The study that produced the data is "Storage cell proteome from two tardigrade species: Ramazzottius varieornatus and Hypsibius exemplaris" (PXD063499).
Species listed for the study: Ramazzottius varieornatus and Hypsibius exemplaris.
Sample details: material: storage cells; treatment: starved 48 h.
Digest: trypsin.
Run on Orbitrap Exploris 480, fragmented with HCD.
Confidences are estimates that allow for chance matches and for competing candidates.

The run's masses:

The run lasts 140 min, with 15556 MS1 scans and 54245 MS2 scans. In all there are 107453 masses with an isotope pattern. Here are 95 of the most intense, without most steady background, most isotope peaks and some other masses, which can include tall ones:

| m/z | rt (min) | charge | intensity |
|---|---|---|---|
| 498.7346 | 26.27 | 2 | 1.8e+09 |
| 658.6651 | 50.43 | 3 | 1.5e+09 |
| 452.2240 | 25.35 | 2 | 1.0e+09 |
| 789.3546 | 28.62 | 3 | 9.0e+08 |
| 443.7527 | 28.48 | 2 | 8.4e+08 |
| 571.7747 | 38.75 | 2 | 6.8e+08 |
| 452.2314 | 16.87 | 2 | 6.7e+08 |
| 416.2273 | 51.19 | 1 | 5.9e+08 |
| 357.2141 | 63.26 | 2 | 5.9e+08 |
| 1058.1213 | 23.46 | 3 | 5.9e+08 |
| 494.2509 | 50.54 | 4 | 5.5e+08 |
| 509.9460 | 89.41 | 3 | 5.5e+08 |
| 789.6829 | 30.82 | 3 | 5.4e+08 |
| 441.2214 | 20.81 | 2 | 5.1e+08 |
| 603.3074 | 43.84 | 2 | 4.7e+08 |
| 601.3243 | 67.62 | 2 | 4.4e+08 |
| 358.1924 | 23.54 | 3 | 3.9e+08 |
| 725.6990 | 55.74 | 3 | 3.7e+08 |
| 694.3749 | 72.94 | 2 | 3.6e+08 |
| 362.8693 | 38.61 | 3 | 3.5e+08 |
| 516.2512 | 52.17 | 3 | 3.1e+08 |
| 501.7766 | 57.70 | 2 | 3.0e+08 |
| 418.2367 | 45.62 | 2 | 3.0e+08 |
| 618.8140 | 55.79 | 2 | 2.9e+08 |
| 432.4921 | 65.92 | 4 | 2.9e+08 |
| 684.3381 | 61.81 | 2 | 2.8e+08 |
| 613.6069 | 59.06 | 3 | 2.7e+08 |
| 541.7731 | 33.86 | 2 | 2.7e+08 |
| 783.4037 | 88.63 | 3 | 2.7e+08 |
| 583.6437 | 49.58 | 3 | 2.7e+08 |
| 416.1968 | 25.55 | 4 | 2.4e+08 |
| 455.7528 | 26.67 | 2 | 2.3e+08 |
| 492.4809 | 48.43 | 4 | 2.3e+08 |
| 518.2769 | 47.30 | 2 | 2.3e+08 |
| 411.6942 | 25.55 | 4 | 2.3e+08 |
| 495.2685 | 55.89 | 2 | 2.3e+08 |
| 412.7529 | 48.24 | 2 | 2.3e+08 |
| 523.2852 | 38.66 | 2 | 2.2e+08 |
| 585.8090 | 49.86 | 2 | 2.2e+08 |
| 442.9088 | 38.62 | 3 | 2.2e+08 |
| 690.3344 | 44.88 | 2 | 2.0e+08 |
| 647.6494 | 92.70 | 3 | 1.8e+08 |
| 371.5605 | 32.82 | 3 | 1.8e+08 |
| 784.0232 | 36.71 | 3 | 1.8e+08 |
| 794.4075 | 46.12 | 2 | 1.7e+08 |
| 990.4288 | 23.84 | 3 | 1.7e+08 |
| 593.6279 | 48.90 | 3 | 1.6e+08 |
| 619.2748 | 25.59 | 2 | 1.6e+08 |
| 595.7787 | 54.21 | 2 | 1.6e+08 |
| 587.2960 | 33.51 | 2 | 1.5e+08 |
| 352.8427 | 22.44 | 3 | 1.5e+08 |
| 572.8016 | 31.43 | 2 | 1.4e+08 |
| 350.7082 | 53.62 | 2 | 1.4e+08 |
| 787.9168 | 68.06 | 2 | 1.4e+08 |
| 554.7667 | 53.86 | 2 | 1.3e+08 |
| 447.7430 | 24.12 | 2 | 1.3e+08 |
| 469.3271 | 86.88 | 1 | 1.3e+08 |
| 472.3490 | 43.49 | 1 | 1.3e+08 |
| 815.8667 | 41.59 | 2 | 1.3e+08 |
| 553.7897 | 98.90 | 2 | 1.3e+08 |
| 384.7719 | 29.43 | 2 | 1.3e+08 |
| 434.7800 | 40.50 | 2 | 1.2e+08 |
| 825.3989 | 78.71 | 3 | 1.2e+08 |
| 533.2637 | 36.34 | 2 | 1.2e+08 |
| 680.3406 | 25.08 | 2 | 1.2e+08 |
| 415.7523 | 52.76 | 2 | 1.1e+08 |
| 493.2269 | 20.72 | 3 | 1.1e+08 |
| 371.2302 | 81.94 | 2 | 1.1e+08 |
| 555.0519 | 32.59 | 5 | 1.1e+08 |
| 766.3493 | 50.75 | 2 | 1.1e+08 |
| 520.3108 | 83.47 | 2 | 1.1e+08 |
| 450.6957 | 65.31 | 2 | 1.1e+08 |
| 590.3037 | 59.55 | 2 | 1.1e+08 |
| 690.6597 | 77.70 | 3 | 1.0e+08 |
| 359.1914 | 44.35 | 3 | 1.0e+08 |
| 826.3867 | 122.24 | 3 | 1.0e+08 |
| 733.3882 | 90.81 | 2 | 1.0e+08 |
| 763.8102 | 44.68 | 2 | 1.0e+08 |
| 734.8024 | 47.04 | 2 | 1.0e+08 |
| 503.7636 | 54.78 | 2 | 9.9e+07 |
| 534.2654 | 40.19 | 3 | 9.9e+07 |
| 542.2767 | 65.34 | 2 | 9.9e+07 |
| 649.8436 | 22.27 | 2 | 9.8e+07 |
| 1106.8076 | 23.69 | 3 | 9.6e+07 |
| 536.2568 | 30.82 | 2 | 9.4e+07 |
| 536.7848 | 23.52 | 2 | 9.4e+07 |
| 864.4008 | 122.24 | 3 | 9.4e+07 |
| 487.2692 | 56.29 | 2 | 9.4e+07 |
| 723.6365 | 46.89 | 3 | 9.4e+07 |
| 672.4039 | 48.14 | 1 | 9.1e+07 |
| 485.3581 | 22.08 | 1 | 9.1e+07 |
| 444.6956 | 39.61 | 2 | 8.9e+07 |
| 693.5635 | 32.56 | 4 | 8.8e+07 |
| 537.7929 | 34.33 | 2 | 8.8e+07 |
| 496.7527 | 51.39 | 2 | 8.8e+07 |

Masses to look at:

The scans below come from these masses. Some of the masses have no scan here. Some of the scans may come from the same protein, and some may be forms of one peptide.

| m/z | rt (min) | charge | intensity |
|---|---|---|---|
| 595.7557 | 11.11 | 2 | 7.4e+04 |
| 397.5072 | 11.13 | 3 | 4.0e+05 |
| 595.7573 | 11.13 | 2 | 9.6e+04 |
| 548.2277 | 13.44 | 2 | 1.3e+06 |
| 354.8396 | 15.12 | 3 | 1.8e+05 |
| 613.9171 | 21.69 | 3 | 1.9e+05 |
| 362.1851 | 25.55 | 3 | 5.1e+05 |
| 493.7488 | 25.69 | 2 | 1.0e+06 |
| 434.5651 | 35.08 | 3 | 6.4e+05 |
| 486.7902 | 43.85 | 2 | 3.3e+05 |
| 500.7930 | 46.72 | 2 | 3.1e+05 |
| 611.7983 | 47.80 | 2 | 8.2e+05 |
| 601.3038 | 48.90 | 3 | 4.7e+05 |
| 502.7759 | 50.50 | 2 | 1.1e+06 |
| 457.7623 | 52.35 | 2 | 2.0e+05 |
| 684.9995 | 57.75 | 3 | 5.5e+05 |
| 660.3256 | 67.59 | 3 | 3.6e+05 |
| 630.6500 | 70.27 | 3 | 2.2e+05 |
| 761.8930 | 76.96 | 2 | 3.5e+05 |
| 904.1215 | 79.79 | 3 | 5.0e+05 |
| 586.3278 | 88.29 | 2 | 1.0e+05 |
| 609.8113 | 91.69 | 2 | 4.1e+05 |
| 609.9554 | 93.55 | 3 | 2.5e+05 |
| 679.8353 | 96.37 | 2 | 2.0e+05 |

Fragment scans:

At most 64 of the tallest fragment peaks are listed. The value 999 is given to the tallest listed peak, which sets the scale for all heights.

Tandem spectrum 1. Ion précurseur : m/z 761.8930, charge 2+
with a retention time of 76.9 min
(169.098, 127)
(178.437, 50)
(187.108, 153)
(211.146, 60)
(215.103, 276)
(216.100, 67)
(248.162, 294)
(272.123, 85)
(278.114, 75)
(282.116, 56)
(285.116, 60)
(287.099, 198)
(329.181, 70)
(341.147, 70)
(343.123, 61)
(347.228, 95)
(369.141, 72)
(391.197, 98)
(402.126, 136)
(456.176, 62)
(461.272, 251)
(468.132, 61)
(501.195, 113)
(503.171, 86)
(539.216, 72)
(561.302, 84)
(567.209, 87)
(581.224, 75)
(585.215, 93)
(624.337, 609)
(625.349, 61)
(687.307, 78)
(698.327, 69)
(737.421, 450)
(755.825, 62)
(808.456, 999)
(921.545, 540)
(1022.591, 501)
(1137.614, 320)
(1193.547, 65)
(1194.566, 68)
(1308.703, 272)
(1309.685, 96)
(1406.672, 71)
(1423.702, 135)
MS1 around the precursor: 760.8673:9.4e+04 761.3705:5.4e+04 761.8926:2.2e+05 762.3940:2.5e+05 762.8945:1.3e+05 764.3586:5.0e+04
Peak annotations: 187.11 is a2, 215.10 is b2, 248.16 is y2, 272.12 is b3, 278.11 is internal YN, 287.10 is internal DGN, 347.23 is y3, 369.14 is b4-NH3, 391.20 is internal IYN, 402.13 is internal DGND, 461.27 is y4, 501.20 is b5, 585.22 is b6-NH3, 624.34 is y5, 737.42 is y6, 808.46 is y7, 921.55 is y8, 1022.59 is y9, 1137.61 is y10, 1406.67 is y13-NH3, 1423.70 is y13
Match: VDGNDTLAIYNVTK [confident]
From: 2-oxoisovalerate dehydrogenase subunit alpha (RvY_13520-1, A0A1D1VN44)

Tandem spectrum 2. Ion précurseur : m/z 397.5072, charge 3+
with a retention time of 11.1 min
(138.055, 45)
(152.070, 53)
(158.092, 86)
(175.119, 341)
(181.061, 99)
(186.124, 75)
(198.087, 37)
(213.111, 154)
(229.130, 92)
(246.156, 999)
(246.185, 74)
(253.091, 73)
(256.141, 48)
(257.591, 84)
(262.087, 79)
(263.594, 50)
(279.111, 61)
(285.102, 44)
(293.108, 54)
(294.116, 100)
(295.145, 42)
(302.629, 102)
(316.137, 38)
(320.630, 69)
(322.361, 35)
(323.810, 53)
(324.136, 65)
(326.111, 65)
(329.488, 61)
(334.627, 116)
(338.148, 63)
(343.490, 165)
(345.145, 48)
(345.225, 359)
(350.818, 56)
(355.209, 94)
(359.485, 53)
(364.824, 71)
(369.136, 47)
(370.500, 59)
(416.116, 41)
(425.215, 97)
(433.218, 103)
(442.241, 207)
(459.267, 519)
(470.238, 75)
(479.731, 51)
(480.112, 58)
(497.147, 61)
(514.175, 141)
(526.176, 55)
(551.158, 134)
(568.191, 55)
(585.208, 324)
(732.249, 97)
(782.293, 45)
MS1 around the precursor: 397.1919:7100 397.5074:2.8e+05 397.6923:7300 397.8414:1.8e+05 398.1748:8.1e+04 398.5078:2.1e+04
Peak annotations: 158.09 is y1-NH3, 175.12 is y1, 198.09 is b2-CH4SO, 229.13 is y2-NH3, 246.16 is y2, 253.09 is internal HD, 257.59 is b4^2, 262.09 is b2, 285.10 is internal M(ox)H, 293.11 is b5^2, 295.15 is y5-NH3^2, 345.23 is y3, 442.24 is y4-NH3, 459.27 is y4, 497.15 is b4-NH3, 514.18 is b4, 568.19 is b5-NH3, 585.21 is b5, 732.25 is b6, 782.29 is b7-CH4SO
Match: NM(ox)HDAM(ox)NVAR [confident]
From: T-complex protein 1 subunit gamma (RvY_17072-1, A0A1D1W0U5)

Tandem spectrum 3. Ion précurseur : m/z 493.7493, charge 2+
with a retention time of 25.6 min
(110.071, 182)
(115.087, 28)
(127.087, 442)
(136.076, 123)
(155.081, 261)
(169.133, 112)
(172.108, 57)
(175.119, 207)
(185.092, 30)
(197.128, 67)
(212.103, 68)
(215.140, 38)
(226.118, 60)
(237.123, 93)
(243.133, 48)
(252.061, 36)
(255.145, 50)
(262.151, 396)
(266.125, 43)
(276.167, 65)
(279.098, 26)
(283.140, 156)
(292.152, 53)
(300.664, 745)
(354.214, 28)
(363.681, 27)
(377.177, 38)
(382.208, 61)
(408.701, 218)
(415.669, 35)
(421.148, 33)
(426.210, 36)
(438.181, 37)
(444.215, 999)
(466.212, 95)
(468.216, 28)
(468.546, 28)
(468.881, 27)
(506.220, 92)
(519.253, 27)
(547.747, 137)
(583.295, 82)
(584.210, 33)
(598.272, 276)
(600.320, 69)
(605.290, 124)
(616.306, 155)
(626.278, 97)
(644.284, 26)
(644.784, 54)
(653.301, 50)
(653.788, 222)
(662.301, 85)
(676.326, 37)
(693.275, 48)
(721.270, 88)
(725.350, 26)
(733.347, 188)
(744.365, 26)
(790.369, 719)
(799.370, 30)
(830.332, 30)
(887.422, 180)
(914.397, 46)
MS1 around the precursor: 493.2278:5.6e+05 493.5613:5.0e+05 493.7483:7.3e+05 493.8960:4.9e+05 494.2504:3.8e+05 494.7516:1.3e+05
Peak annotations: 127.09 is internal PG-CO, 155.08 is internal PG, 169.13 is a2, 175.12 is y1, 197.13 is b2, 212.10 is internal PGG, 262.15 is y2, 283.14 is internal PGGA, 354.21 is a5, 377.18 is y3, 382.21 is b5, 444.22 is y9^2, 506.22 is y4, 605.29 is y5, 676.33 is y6, 725.35 is b8, 733.35 is y7, 790.37 is y8, 887.42 is y9
Match: VPGGAVEDSR [confident]
From: T-complex protein 1 subunit gamma (RvY_17072-1, A0A1D1W0U5)

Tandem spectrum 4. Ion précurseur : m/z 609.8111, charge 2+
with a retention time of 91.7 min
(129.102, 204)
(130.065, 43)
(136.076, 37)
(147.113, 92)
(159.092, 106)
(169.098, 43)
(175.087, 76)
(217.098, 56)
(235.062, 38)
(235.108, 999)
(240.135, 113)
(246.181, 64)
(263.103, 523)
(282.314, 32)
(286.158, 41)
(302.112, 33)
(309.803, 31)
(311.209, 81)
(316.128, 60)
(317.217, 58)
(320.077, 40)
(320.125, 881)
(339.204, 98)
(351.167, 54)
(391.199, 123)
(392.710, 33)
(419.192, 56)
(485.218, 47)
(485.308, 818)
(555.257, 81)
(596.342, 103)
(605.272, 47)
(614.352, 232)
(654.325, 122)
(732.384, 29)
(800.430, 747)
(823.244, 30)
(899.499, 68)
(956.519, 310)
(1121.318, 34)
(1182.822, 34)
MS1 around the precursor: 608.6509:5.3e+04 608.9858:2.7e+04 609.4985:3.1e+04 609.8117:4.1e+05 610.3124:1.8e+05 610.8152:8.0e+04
Peak annotations: 129.10 is y1-H2O, 147.11 is y1, 159.09 is W immonium, 169.10 is internal PA, 235.11 is a2, 240.14 is internal PAA, 246.18 is y2, 263.10 is b2, 302.11 is b3-H2O, 316.13 is internal WE, 317.22 is y3, 320.13 is b3, 339.20 is internal PAAV, 391.20 is a4, 419.19 is b4, 485.31 is y5, 596.34 is y6-H2O, 605.27 is b5, 614.35 is y6, 800.43 is y7, 899.50 is y8, 956.52 is y9
Match: DFGVWEPAAVK [confident]
From: T-complex protein 1 subunit gamma (RvY_17072-1, A0A1D1W0U5)

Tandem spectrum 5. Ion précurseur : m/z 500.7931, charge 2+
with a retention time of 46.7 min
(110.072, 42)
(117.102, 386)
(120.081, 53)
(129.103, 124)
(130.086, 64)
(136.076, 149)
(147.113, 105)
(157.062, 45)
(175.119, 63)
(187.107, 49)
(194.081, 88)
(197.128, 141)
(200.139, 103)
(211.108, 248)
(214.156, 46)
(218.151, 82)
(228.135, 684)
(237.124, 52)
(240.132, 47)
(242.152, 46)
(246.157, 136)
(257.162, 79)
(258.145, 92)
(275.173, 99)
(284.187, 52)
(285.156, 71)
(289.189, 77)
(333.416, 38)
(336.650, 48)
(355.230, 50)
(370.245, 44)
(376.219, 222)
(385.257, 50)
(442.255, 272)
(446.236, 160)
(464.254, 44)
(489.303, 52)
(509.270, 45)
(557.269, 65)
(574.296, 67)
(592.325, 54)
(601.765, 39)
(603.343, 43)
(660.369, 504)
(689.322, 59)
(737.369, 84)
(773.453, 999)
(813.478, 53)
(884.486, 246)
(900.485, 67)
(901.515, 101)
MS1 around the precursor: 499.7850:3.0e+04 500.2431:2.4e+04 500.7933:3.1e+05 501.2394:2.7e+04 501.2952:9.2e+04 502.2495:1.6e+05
Peak annotations: 129.10 is y1-H2O, 130.09 is y1-NH3, 147.11 is y1, 200.14 is a2, 211.11 is b2-NH3, 214.16 is internal QL-CO, 218.15 is y2, 228.14 is b2, 242.15 is internal QL, 285.16 is internal LGN, 289.19 is y3, 376.22 is y4, 442.26 is y9-H2O^2, 489.30 is y5, 603.34 is y6, 660.37 is y7, 773.45 is y8, 884.49 is y9-NH3, 901.52 is y9
Match: VQLGNISAAK [confident]
From: T-complex protein 1 subunit gamma (RvY_17072-1, A0A1D1W0U5)

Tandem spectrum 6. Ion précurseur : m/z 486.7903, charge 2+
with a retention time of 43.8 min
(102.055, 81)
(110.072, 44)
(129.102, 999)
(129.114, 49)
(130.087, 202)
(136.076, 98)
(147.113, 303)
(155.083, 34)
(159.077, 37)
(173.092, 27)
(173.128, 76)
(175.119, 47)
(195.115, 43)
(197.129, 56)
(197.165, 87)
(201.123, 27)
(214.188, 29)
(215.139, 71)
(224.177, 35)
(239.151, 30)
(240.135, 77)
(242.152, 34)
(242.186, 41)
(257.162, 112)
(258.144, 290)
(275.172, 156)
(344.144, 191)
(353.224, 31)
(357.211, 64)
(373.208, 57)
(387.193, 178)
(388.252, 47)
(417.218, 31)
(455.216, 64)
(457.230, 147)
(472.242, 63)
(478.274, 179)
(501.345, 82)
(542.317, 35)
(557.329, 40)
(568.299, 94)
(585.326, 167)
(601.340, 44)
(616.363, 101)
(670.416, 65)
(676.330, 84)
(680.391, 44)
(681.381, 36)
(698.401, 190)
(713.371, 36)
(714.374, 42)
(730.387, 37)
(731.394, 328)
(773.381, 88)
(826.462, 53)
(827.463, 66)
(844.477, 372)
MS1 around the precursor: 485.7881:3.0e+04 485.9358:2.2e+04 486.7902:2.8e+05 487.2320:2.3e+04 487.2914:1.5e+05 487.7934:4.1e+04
Peak annotations: 129.10 is y1-H2O, 130.09 is y1-NH3, 147.11 is y1, 214.19 is a2, 224.18 is b2-H2O, 242.15 is internal IQ, 242.19 is b2, 257.16 is y2-H2O, 258.14 is y2-NH3, 275.17 is y2, 344.14 is internal LDD, 357.21 is b3, 388.25 is y3, 455.22 is b4-NH3, 457.23 is internal LDDL, 472.24 is b4, 478.27 is precursor-NH3^2, 501.35 is y4, 557.33 is a5, 568.30 is b5-NH3, 585.33 is b5, 616.36 is y5, 670.42 is a6, 680.39 is b6-H2O, 681.38 is b6-NH3, 698.40 is b6, 713.37 is y6-H2O, 714.37 is y6-NH3, 731.39 is y6, 826.46 is b7, 827.46 is y7-NH3, 844.48 is y7
Match: KLDDLIQK [confident]
From: 2-oxoisovalerate dehydrogenase subunit alpha (RvY_13520-1, A0A1D1VN44)

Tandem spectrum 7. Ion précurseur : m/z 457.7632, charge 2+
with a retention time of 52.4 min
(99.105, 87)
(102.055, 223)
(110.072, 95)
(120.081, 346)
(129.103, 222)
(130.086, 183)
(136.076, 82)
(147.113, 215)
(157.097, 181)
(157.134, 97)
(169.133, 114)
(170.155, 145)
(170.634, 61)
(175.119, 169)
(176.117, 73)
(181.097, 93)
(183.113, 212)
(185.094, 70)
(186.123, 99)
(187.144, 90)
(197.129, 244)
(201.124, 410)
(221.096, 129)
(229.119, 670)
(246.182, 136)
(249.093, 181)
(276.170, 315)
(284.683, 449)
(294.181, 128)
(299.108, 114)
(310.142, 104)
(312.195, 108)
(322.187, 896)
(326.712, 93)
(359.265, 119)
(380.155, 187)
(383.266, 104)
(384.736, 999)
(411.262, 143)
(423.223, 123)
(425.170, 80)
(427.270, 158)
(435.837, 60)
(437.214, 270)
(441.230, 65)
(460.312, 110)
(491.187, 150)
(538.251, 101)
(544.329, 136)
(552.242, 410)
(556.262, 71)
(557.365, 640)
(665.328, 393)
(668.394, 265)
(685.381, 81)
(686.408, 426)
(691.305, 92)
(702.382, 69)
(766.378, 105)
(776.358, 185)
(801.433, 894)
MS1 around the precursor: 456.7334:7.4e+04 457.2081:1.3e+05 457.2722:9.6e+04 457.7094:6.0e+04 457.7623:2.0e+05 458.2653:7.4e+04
Peak annotations: 102.06 is E immonium, 129.10 is y1-H2O, 130.09 is y1-NH3, 147.11 is y1, 201.12 is a2, 229.12 is b2, 246.18 is y2, 359.27 is y3, 411.26 is internal PTLV, 441.23 is internal EPTL, 460.31 is y4, 538.25 is b5-H2O, 556.26 is b5, 557.37 is y5, 668.39 is y6-H2O, 686.41 is y6, 801.43 is y7
Match: LDEPTLVK [confident]
From: 2-oxoisovalerate dehydrogenase subunit alpha (RvY_13520-1, A0A1D1VN44)

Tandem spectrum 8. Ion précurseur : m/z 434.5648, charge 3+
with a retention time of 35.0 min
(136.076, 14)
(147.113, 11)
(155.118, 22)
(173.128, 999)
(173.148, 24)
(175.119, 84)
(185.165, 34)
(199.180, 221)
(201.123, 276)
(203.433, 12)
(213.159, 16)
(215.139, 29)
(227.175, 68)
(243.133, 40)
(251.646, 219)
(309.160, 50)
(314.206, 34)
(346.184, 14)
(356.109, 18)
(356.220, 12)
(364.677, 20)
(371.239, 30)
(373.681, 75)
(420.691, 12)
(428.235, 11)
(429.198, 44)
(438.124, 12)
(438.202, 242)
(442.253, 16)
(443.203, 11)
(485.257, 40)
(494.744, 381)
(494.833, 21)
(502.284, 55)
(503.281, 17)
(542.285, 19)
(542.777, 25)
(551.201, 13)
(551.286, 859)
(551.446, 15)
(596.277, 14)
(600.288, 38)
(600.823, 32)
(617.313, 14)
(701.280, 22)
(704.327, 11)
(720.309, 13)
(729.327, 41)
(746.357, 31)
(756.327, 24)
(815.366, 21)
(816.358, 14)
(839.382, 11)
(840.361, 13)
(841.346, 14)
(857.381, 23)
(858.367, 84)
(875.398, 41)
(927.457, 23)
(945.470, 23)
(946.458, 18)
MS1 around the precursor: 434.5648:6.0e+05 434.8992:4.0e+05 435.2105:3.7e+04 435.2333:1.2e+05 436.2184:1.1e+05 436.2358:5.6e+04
Peak annotations: 173.13 is a2, 175.12 is y1, 185.17 is internal VL-CO, 199.18 is internal LI-CO, 201.12 is b2, 213.16 is internal VL, 227.18 is internal LI, 243.13 is y5-NH3^2, 251.65 is y5^2, 309.16 is y6^2, 314.21 is b3, 356.22 is internal LIE, 364.68 is y7-H2O^2, 373.68 is y7^2, 428.24 is y4-NH3, 429.20 is y8-H2O^2, 438.20 is y8^2, 485.26 is y5-NH3, 494.74 is y9^2, 502.28 is y5, 542.29 is y10-H2O^2, 542.78 is y10-NH3^2, 551.29 is y10^2, 600.29 is y6-NH3, 600.82 is y11^2, 617.31 is y6, 729.33 is y7-NH3, 746.36 is y7, 857.38 is y8-H2O, 858.37 is y8-NH3, 875.40 is y8
Match: TVLIEEDGGGRR [confident]
From: T-complex protein 1 subunit gamma (RvY_17072-1, A0A1D1W0U5)

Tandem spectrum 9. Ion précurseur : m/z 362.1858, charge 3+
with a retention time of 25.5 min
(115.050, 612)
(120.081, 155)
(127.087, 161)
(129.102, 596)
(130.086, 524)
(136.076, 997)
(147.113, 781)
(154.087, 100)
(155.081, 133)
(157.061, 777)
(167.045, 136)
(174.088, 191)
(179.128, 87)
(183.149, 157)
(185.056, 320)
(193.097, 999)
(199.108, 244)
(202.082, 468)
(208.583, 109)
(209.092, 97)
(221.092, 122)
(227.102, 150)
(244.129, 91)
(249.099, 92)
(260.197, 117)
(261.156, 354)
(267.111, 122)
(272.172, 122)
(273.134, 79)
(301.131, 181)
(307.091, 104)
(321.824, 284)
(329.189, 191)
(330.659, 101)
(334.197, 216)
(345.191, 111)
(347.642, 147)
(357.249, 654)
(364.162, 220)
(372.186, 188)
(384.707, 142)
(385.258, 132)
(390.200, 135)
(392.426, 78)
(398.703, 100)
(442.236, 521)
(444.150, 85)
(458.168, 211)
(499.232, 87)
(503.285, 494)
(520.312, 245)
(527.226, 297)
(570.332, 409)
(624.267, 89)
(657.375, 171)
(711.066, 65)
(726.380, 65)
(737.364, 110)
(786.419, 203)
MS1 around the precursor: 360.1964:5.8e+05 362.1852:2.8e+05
Peak annotations: 129.10 is y1-H2O, 130.09 is y1-NH3, 136.08 is Y immonium, 147.11 is y1, 174.09 is a2, 179.13 is y3^2, 185.06 is b2-NH3, 199.11 is internal PE-CO, 202.08 is b2, 209.09 is internal PE-H2O, 227.10 is internal PE, 249.10 is internal EH-H2O, 260.20 is y2, 267.11 is internal EH, 273.13 is internal HY-CO, 301.13 is internal HY, 329.19 is y5^2, 357.25 is y3, 364.16 is internal PEH, 384.71 is y6-H2O^2, 442.24 is y7^2, 503.29 is y4-NH3, 520.31 is y4, 527.23 is internal PEHY, 657.38 is y5, 737.36 is internal PEHYPL, 786.42 is y6
Match: SNPEHYPLK [confident]
From: 2-oxoisovalerate dehydrogenase subunit alpha (RvY_13520-1, A0A1D1VN44)

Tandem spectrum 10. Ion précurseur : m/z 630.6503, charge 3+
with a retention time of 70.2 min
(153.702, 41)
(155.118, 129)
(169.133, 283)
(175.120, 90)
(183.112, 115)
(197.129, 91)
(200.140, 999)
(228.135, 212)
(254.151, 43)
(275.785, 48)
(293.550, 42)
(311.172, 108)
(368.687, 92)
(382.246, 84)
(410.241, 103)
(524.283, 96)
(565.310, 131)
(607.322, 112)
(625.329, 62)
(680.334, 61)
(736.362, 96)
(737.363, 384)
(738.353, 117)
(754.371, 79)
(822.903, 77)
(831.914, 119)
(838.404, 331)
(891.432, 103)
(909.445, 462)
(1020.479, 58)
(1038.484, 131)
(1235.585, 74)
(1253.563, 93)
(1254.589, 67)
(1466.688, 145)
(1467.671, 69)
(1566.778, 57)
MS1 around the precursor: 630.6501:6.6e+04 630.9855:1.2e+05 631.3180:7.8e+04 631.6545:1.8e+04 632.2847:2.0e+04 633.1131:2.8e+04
Peak annotations: 169.13 is internal PV-CO, 175.12 is y1, 197.13 is internal PV, 200.14 is a2, 228.14 is b2, 254.15 is internal PVG, 311.17 is internal PVGG, 410.24 is internal PVGGV, 524.28 is internal PVGGVN, 565.31 is y4, 680.33 is y5, 737.36 is y6, 822.90 is y16-H2O^2, 831.91 is y16^2, 838.40 is y7, 891.43 is y8-H2O, 909.45 is y8, 1020.48 is y9-H2O, 1038.48 is y9, 1235.59 is y11-H2O, 1253.56 is y11, 1466.69 is y14
Match: NIPVGGVNTEATGDNYIR [confident]
From: Uncharacterized protein (RvY_04937-1, A0A1D1UZ24)

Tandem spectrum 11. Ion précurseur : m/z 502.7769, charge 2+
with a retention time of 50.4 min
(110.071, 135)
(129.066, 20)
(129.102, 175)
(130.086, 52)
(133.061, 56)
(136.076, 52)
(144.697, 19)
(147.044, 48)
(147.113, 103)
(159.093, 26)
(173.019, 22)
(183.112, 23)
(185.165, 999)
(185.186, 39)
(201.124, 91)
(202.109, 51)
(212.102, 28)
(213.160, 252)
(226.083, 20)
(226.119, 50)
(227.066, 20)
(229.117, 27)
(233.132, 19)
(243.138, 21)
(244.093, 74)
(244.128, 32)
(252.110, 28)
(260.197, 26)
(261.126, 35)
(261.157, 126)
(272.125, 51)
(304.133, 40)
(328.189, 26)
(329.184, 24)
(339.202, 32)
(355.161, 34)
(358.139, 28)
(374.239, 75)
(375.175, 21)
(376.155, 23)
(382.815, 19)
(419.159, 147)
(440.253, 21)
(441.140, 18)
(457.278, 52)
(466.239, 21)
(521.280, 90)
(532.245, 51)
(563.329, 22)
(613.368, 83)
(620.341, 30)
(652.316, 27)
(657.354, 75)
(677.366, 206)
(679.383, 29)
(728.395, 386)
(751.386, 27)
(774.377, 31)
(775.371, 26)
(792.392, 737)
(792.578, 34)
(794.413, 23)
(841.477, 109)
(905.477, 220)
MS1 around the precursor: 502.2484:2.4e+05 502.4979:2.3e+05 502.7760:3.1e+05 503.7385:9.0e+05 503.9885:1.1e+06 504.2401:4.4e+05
Peak annotations: 129.10 is y1-H2O, 130.09 is y1-NH3, 147.11 is y1, 185.17 is a2, 201.12 is internal LD-CO, 213.16 is b2, 229.12 is internal LD, 233.13 is internal M(ox)I-CO, 244.13 is y2-NH3, 261.13 is internal M(ox)I, 261.16 is y2, 272.13 is internal DGV, 304.13 is internal GVM(ox), 328.19 is b3, 374.24 is y3, 419.16 is internal DGVM(ox), 457.28 is y4-CH4SO, 521.28 is y4, 613.37 is y6-CH4SO, 620.34 is y5, 677.37 is y6, 728.40 is y7-CH4SO, 774.38 is y7-H2O, 775.37 is y7-NH3, 792.39 is y7, 841.48 is y8-CH4SO, 905.48 is y8
Match: VLDGVM(ox)INK [confident]
From: T-complex protein 1 subunit gamma (RvY_17072-1, A0A1D1W0U5)

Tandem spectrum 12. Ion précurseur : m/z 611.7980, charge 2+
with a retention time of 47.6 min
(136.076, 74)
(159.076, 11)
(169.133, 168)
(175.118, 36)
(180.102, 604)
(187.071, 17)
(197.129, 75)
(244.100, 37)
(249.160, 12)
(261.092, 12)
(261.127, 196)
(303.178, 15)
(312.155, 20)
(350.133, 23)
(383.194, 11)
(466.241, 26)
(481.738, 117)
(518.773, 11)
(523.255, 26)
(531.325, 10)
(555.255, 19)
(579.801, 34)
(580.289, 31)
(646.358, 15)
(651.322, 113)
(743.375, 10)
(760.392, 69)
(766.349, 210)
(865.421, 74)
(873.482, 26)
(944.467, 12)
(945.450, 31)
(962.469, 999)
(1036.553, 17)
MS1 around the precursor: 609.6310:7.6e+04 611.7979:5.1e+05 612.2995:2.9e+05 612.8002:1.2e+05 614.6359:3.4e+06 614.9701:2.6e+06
Peak annotations: 136.08 is Y immonium, 159.08 is internal DA-CO, 175.12 is y1, 187.07 is internal DA, 197.13 is b2-CH4SO, 261.13 is b2, 303.18 is y3, 312.16 is internal PVD, 383.19 is internal PVDA, 466.24 is y4, 481.74 is y9^2, 523.26 is y10-CH4SO^2, 555.26 is y10^2, 579.80 is precursor-CH4SO^2, 580.29 is y5, 651.32 is y6, 766.35 is y7, 865.42 is y8, 944.47 is y9-H2O, 945.45 is y9-NH3, 962.47 is y9
Match: LM(ox)PVDANYAGR [confident]
From: Uncharacterized protein (RvY_04937-1, A0A1D1UZ24)

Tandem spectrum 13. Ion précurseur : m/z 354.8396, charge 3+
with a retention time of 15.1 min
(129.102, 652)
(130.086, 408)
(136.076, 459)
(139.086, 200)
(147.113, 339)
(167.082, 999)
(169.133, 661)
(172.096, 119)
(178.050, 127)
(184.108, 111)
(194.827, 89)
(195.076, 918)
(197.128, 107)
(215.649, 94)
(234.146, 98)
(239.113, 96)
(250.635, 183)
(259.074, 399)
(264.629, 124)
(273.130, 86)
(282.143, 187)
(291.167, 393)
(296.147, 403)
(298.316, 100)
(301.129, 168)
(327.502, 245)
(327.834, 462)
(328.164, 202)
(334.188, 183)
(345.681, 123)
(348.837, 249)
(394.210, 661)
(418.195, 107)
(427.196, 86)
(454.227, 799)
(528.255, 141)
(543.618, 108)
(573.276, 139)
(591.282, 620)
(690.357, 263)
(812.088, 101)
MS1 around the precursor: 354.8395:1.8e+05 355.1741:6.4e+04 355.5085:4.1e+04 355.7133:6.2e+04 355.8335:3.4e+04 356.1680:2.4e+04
Peak annotations: 129.10 is y1-H2O, 130.09 is y1-NH3, 136.08 is Y immonium, 147.11 is y1, 169.13 is internal PV-CO, 197.13 is internal PV, 234.15 is y2, 259.07 is b2-NH3, 291.17 is y3, 296.15 is y5^2, 301.13 is internal HY, 334.19 is internal PVH, 345.68 is y6^2, 348.84 is precursor-H2O^3, 394.21 is y7^2, 454.23 is y4, 573.28 is y5-H2O, 591.28 is y5, 690.36 is y6
Match: QM(ox)PVHYGSK [confident]
From: 2-oxoisovalerate dehydrogenase subunit alpha (RvY_13520-1, A0A1D1VN44)

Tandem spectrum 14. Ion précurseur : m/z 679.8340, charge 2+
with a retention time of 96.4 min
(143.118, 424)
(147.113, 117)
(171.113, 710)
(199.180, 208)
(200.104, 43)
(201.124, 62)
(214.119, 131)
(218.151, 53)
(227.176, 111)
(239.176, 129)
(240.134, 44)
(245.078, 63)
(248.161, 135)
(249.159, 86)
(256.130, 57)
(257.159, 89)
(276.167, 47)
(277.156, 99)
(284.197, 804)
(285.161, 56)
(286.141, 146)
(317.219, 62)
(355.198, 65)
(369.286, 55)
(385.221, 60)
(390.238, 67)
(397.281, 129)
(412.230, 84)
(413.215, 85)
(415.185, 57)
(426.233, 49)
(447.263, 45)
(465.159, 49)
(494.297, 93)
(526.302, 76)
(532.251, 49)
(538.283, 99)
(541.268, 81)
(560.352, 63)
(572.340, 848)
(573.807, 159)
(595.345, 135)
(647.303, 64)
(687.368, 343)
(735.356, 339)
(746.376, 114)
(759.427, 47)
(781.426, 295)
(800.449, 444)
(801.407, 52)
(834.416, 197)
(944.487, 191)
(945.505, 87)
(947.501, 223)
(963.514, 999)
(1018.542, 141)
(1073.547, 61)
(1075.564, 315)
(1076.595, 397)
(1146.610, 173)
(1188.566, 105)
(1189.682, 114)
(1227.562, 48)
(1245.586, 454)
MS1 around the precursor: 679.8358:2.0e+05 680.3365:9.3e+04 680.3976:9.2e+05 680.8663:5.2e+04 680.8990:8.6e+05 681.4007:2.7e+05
Peak annotations: 143.12 is a2, 147.11 is y1, 171.11 is b2, 248.16 is y2, 286.14 is b3, 415.19 is b4, 494.30 is y4, 595.35 is y5, 781.43 is y6, 944.49 is y7, 1073.55 is y8, 1188.57 is y9, 1227.56 is y10-H2O, 1245.59 is y10
Match: IGDEYWTFVTK [confident]
From: T-complex protein 1 subunit gamma (RvY_17072-1, A0A1D1W0U5)

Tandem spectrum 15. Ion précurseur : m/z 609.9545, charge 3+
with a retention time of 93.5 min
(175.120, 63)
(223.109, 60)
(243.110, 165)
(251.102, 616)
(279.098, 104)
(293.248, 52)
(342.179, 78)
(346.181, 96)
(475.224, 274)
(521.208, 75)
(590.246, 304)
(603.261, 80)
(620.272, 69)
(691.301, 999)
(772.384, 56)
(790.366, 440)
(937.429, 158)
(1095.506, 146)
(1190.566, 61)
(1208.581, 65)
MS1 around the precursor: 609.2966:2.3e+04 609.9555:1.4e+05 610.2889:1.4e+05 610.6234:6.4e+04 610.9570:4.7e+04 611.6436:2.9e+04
Peak annotations: 175.12 is y1, 243.11 is internal NGA, 251.10 is a2, 279.10 is b2, 342.18 is internal NGAV, 346.18 is y3, 475.22 is y4, 521.21 is b5, 590.25 is y5, 620.27 is b6, 691.30 is y6, 790.37 is b8, 937.43 is y8, 1095.51 is y10, 1190.57 is y11-H2O, 1208.58 is y11
Match: DYNGAVIGTFVTDENGR [confident]
From: Uncharacterized protein (RvY_04937-1, A0A1D1UZ24)

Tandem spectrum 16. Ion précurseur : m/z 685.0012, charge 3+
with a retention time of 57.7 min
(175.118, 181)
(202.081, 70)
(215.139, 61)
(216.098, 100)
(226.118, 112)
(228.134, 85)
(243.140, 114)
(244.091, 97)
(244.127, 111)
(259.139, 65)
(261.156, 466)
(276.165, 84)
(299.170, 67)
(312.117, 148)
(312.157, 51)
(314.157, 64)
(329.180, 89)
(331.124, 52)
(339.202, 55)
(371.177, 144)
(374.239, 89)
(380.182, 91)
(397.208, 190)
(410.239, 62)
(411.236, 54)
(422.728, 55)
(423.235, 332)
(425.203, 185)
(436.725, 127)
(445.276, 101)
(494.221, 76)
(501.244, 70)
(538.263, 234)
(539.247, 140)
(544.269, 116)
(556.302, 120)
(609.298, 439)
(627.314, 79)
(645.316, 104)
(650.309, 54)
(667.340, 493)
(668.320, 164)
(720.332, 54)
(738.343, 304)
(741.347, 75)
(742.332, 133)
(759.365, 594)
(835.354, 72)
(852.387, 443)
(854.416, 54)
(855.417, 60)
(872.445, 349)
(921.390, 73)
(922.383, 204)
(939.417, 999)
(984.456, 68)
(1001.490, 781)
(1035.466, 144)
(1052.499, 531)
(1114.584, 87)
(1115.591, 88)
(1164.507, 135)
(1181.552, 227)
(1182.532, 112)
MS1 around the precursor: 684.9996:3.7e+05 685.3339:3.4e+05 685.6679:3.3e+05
Peak annotations: 175.12 is y1, 202.08 is internal SN, 216.10 is internal SQ, 228.13 is internal NI, 244.09 is internal NE, 259.14 is y2-NH3, 276.17 is y2, 312.16 is b3-NH3, 314.16 is b6-H2O^2, 329.18 is b3, 331.12 is internal SNE, 371.18 is b7-H2O^2, 380.18 is b7^2, 423.24 is y3, 436.73 is b8^2, 501.24 is b9^2, 538.26 is y4, 544.27 is b5, 609.30 is y5, 627.31 is b6-H2O, 645.32 is b6, 720.33 is y6-H2O, 738.34 is y6, 741.35 is b7-H2O, 742.33 is b7-NH3, 759.37 is b7, 835.35 is y7-NH3, 852.39 is y7, 855.42 is b8-NH3, 872.45 is b8, 921.39 is y8-H2O, 922.38 is y8-NH3, 939.42 is y8, 984.46 is b9-NH3, 1001.49 is b9, 1035.47 is y9-NH3, 1052.50 is y9, 1114.58 is b10, 1115.59 is b10 M+1, 1164.51 is y10-NH3, 1181.55 is y10
Match: KAESQTNIEISNEADFTR [confident]
From: T-complex protein 1 subunit gamma (RvY_17072-1, A0A1D1W0U5)

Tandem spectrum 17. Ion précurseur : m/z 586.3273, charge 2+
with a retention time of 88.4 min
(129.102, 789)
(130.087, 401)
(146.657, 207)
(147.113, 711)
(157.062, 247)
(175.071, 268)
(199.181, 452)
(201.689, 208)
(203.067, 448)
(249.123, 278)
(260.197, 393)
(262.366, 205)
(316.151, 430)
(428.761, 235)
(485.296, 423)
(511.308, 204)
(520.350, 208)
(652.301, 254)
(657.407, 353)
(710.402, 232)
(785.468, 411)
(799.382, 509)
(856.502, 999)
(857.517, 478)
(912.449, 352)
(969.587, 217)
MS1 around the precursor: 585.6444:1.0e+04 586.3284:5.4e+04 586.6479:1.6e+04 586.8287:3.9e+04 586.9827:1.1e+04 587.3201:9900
Peak annotations: 129.10 is y1-H2O, 130.09 is y1-NH3, 147.11 is y1, 175.07 is a2, 203.07 is b2, 260.20 is y2, 316.15 is b3, 428.76 is y7^2, 485.30 is y8^2, 520.35 is y4, 652.30 is b6, 657.41 is y5, 785.47 is y6, 799.38 is b7, 856.50 is y7, 912.45 is b8, 969.59 is y8
Match: SDLAQHFLLK [confident]
From: T-complex protein 1 subunit gamma (RvY_17072-1, A0A1D1W0U5)

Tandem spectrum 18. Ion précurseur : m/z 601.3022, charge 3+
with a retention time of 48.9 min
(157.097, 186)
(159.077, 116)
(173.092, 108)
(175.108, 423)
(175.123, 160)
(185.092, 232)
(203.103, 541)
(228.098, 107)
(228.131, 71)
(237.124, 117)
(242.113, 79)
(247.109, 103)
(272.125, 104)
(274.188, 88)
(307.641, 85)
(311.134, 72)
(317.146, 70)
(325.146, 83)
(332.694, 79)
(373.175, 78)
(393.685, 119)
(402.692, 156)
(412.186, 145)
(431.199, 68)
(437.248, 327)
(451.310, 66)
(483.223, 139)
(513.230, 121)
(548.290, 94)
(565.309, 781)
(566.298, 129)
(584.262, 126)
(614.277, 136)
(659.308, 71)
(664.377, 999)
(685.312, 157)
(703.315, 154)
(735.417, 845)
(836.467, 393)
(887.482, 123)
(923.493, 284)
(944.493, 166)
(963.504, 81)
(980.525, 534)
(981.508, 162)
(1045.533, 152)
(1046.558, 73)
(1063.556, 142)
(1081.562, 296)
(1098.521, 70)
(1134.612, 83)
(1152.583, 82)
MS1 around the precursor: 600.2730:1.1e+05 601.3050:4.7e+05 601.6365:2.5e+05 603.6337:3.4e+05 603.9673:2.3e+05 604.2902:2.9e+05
Peak annotations: 159.08 is internal TG, 173.09 is internal TA, 175.11 is a2, 185.09 is b2-H2O, 203.10 is b2, 272.13 is b3-H2O, 274.19 is y2, 317.15 is internal ATGS, 332.69 is y5^2, 373.18 is b4-H2O, 437.25 is y3, 548.29 is y4-NH3, 565.31 is y4, 664.38 is y5, 703.32 is b8-H2O, 735.42 is y6, 836.47 is y7, 923.49 is y8, 980.53 is y9, 1063.56 is y10-H2O, 1081.56 is y10
Match: TTSTGTTATGSTAVQYVR [confident]
From: Uncharacterized protein (RvY_04937-1, A0A1D1UZ24)

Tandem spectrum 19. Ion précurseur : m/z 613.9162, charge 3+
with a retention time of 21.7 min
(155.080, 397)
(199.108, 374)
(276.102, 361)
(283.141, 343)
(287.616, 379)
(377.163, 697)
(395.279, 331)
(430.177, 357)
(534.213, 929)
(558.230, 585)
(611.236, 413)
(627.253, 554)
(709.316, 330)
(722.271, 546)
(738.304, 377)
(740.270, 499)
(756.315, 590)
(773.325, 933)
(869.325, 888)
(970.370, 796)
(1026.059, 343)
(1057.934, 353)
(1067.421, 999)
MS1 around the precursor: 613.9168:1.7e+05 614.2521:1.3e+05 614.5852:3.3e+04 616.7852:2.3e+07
Peak annotations: 155.08 is b2, 199.11 is internal PT, 276.10 is internal QM(ox), 283.14 is b3, 377.16 is y3, 430.18 is b4, 534.21 is y9^2, 558.23 is b5, 611.24 is y5, 627.25 is b6-H2O, 722.27 is y6-H2O, 740.27 is y6, 773.33 is b7, 869.33 is y7, 970.37 is y8, 1067.42 is y9
Match: GPQM(ox)QSQPTEESM(ox)KDD [confident]
From: T-complex protein 1 subunit gamma (RvY_17072-1, A0A1D1W0U5)

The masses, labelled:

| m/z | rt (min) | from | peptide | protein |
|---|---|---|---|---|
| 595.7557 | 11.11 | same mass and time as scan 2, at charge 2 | NM(ox)HDAM(ox)NVAR | T-complex protein 1 subunit gamma (A0A1D1W0U5) |
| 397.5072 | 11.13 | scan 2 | NM(ox)HDAM(ox)NVAR | T-complex protein 1 subunit gamma (A0A1D1W0U5) |
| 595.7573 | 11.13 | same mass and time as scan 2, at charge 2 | NM(ox)HDAM(ox)NVAR | T-complex protein 1 subunit gamma (A0A1D1W0U5) |
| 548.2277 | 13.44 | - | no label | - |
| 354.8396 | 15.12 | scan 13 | QM(ox)PVHYGSK | 2-oxoisovalerate dehydrogenase subunit alpha (A0A1D1VN44) |
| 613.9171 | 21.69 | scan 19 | GPQM(ox)QSQPTEESM(ox)KDD | T-complex protein 1 subunit gamma (A0A1D1W0U5) |
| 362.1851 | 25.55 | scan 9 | SNPEHYPLK | 2-oxoisovalerate dehydrogenase subunit alpha (A0A1D1VN44) |
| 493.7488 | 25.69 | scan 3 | VPGGAVEDSR | T-complex protein 1 subunit gamma (A0A1D1W0U5) |
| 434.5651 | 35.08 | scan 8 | TVLIEEDGGGRR | T-complex protein 1 subunit gamma (A0A1D1W0U5) |
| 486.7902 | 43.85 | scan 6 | KLDDLIQK | 2-oxoisovalerate dehydrogenase subunit alpha (A0A1D1VN44) |
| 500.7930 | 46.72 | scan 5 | VQLGNISAAK | T-complex protein 1 subunit gamma (A0A1D1W0U5) |
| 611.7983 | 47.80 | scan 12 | LM(ox)PVDANYAGR | Uncharacterized protein (A0A1D1UZ24) |
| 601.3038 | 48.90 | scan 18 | TTSTGTTATGSTAVQYVR | Uncharacterized protein (A0A1D1UZ24) |
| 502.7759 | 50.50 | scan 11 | VLDGVM(ox)INK | T-complex protein 1 subunit gamma (A0A1D1W0U5) |
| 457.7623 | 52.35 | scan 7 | LDEPTLVK | 2-oxoisovalerate dehydrogenase subunit alpha (A0A1D1VN44) |
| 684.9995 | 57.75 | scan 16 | KAESQTNIEISNEADFTR | T-complex protein 1 subunit gamma (A0A1D1W0U5) |
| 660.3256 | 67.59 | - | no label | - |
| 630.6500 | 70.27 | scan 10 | NIPVGGVNTEATGDNYIR | Uncharacterized protein (A0A1D1UZ24) |
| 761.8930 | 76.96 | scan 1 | VDGNDTLAIYNVTK | 2-oxoisovalerate dehydrogenase subunit alpha (A0A1D1VN44) |
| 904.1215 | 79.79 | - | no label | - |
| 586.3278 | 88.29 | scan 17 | SDLAQHFLLK | T-complex protein 1 subunit gamma (A0A1D1W0U5) |
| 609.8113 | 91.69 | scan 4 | DFGVWEPAAVK | T-complex protein 1 subunit gamma (A0A1D1W0U5) |
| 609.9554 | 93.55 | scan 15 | DYNGAVIGTFVTDENGR | Uncharacterized protein (A0A1D1UZ24) |
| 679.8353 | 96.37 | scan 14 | IGDEYWTFVTK | T-complex protein 1 subunit gamma (A0A1D1W0U5) |

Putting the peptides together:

- Scans 1, 6, 7, 9 and 13: 5 peptides of 2-oxoisovalerate dehydrogenase subunit alpha (RvY_13520-1, A0A1D1VN44). These scans cover residues 57-64, 126-133, 219-227, 327-340 and 462-470 of its 478 residues.
- Scans 2, 3, 4, 5, 8, 11, 14, 16, 17 and 19: 10 peptides of T-complex protein 1 subunit gamma (RvY_17072-1, A0A1D1W0U5). These scans cover residues 23-32, 184-195, 208-226, 253-270, 301-310, 359-369, 394-403, 496-506 and 541-556 of its 556 residues.
- Scans 10, 12, 15 and 18: 4 peptides of Uncharacterized protein (RvY_04937-1, A0A1D1UZ24). These scans cover residues 102-119, 234-251, 506-522 and 607-617 of its 654 residues.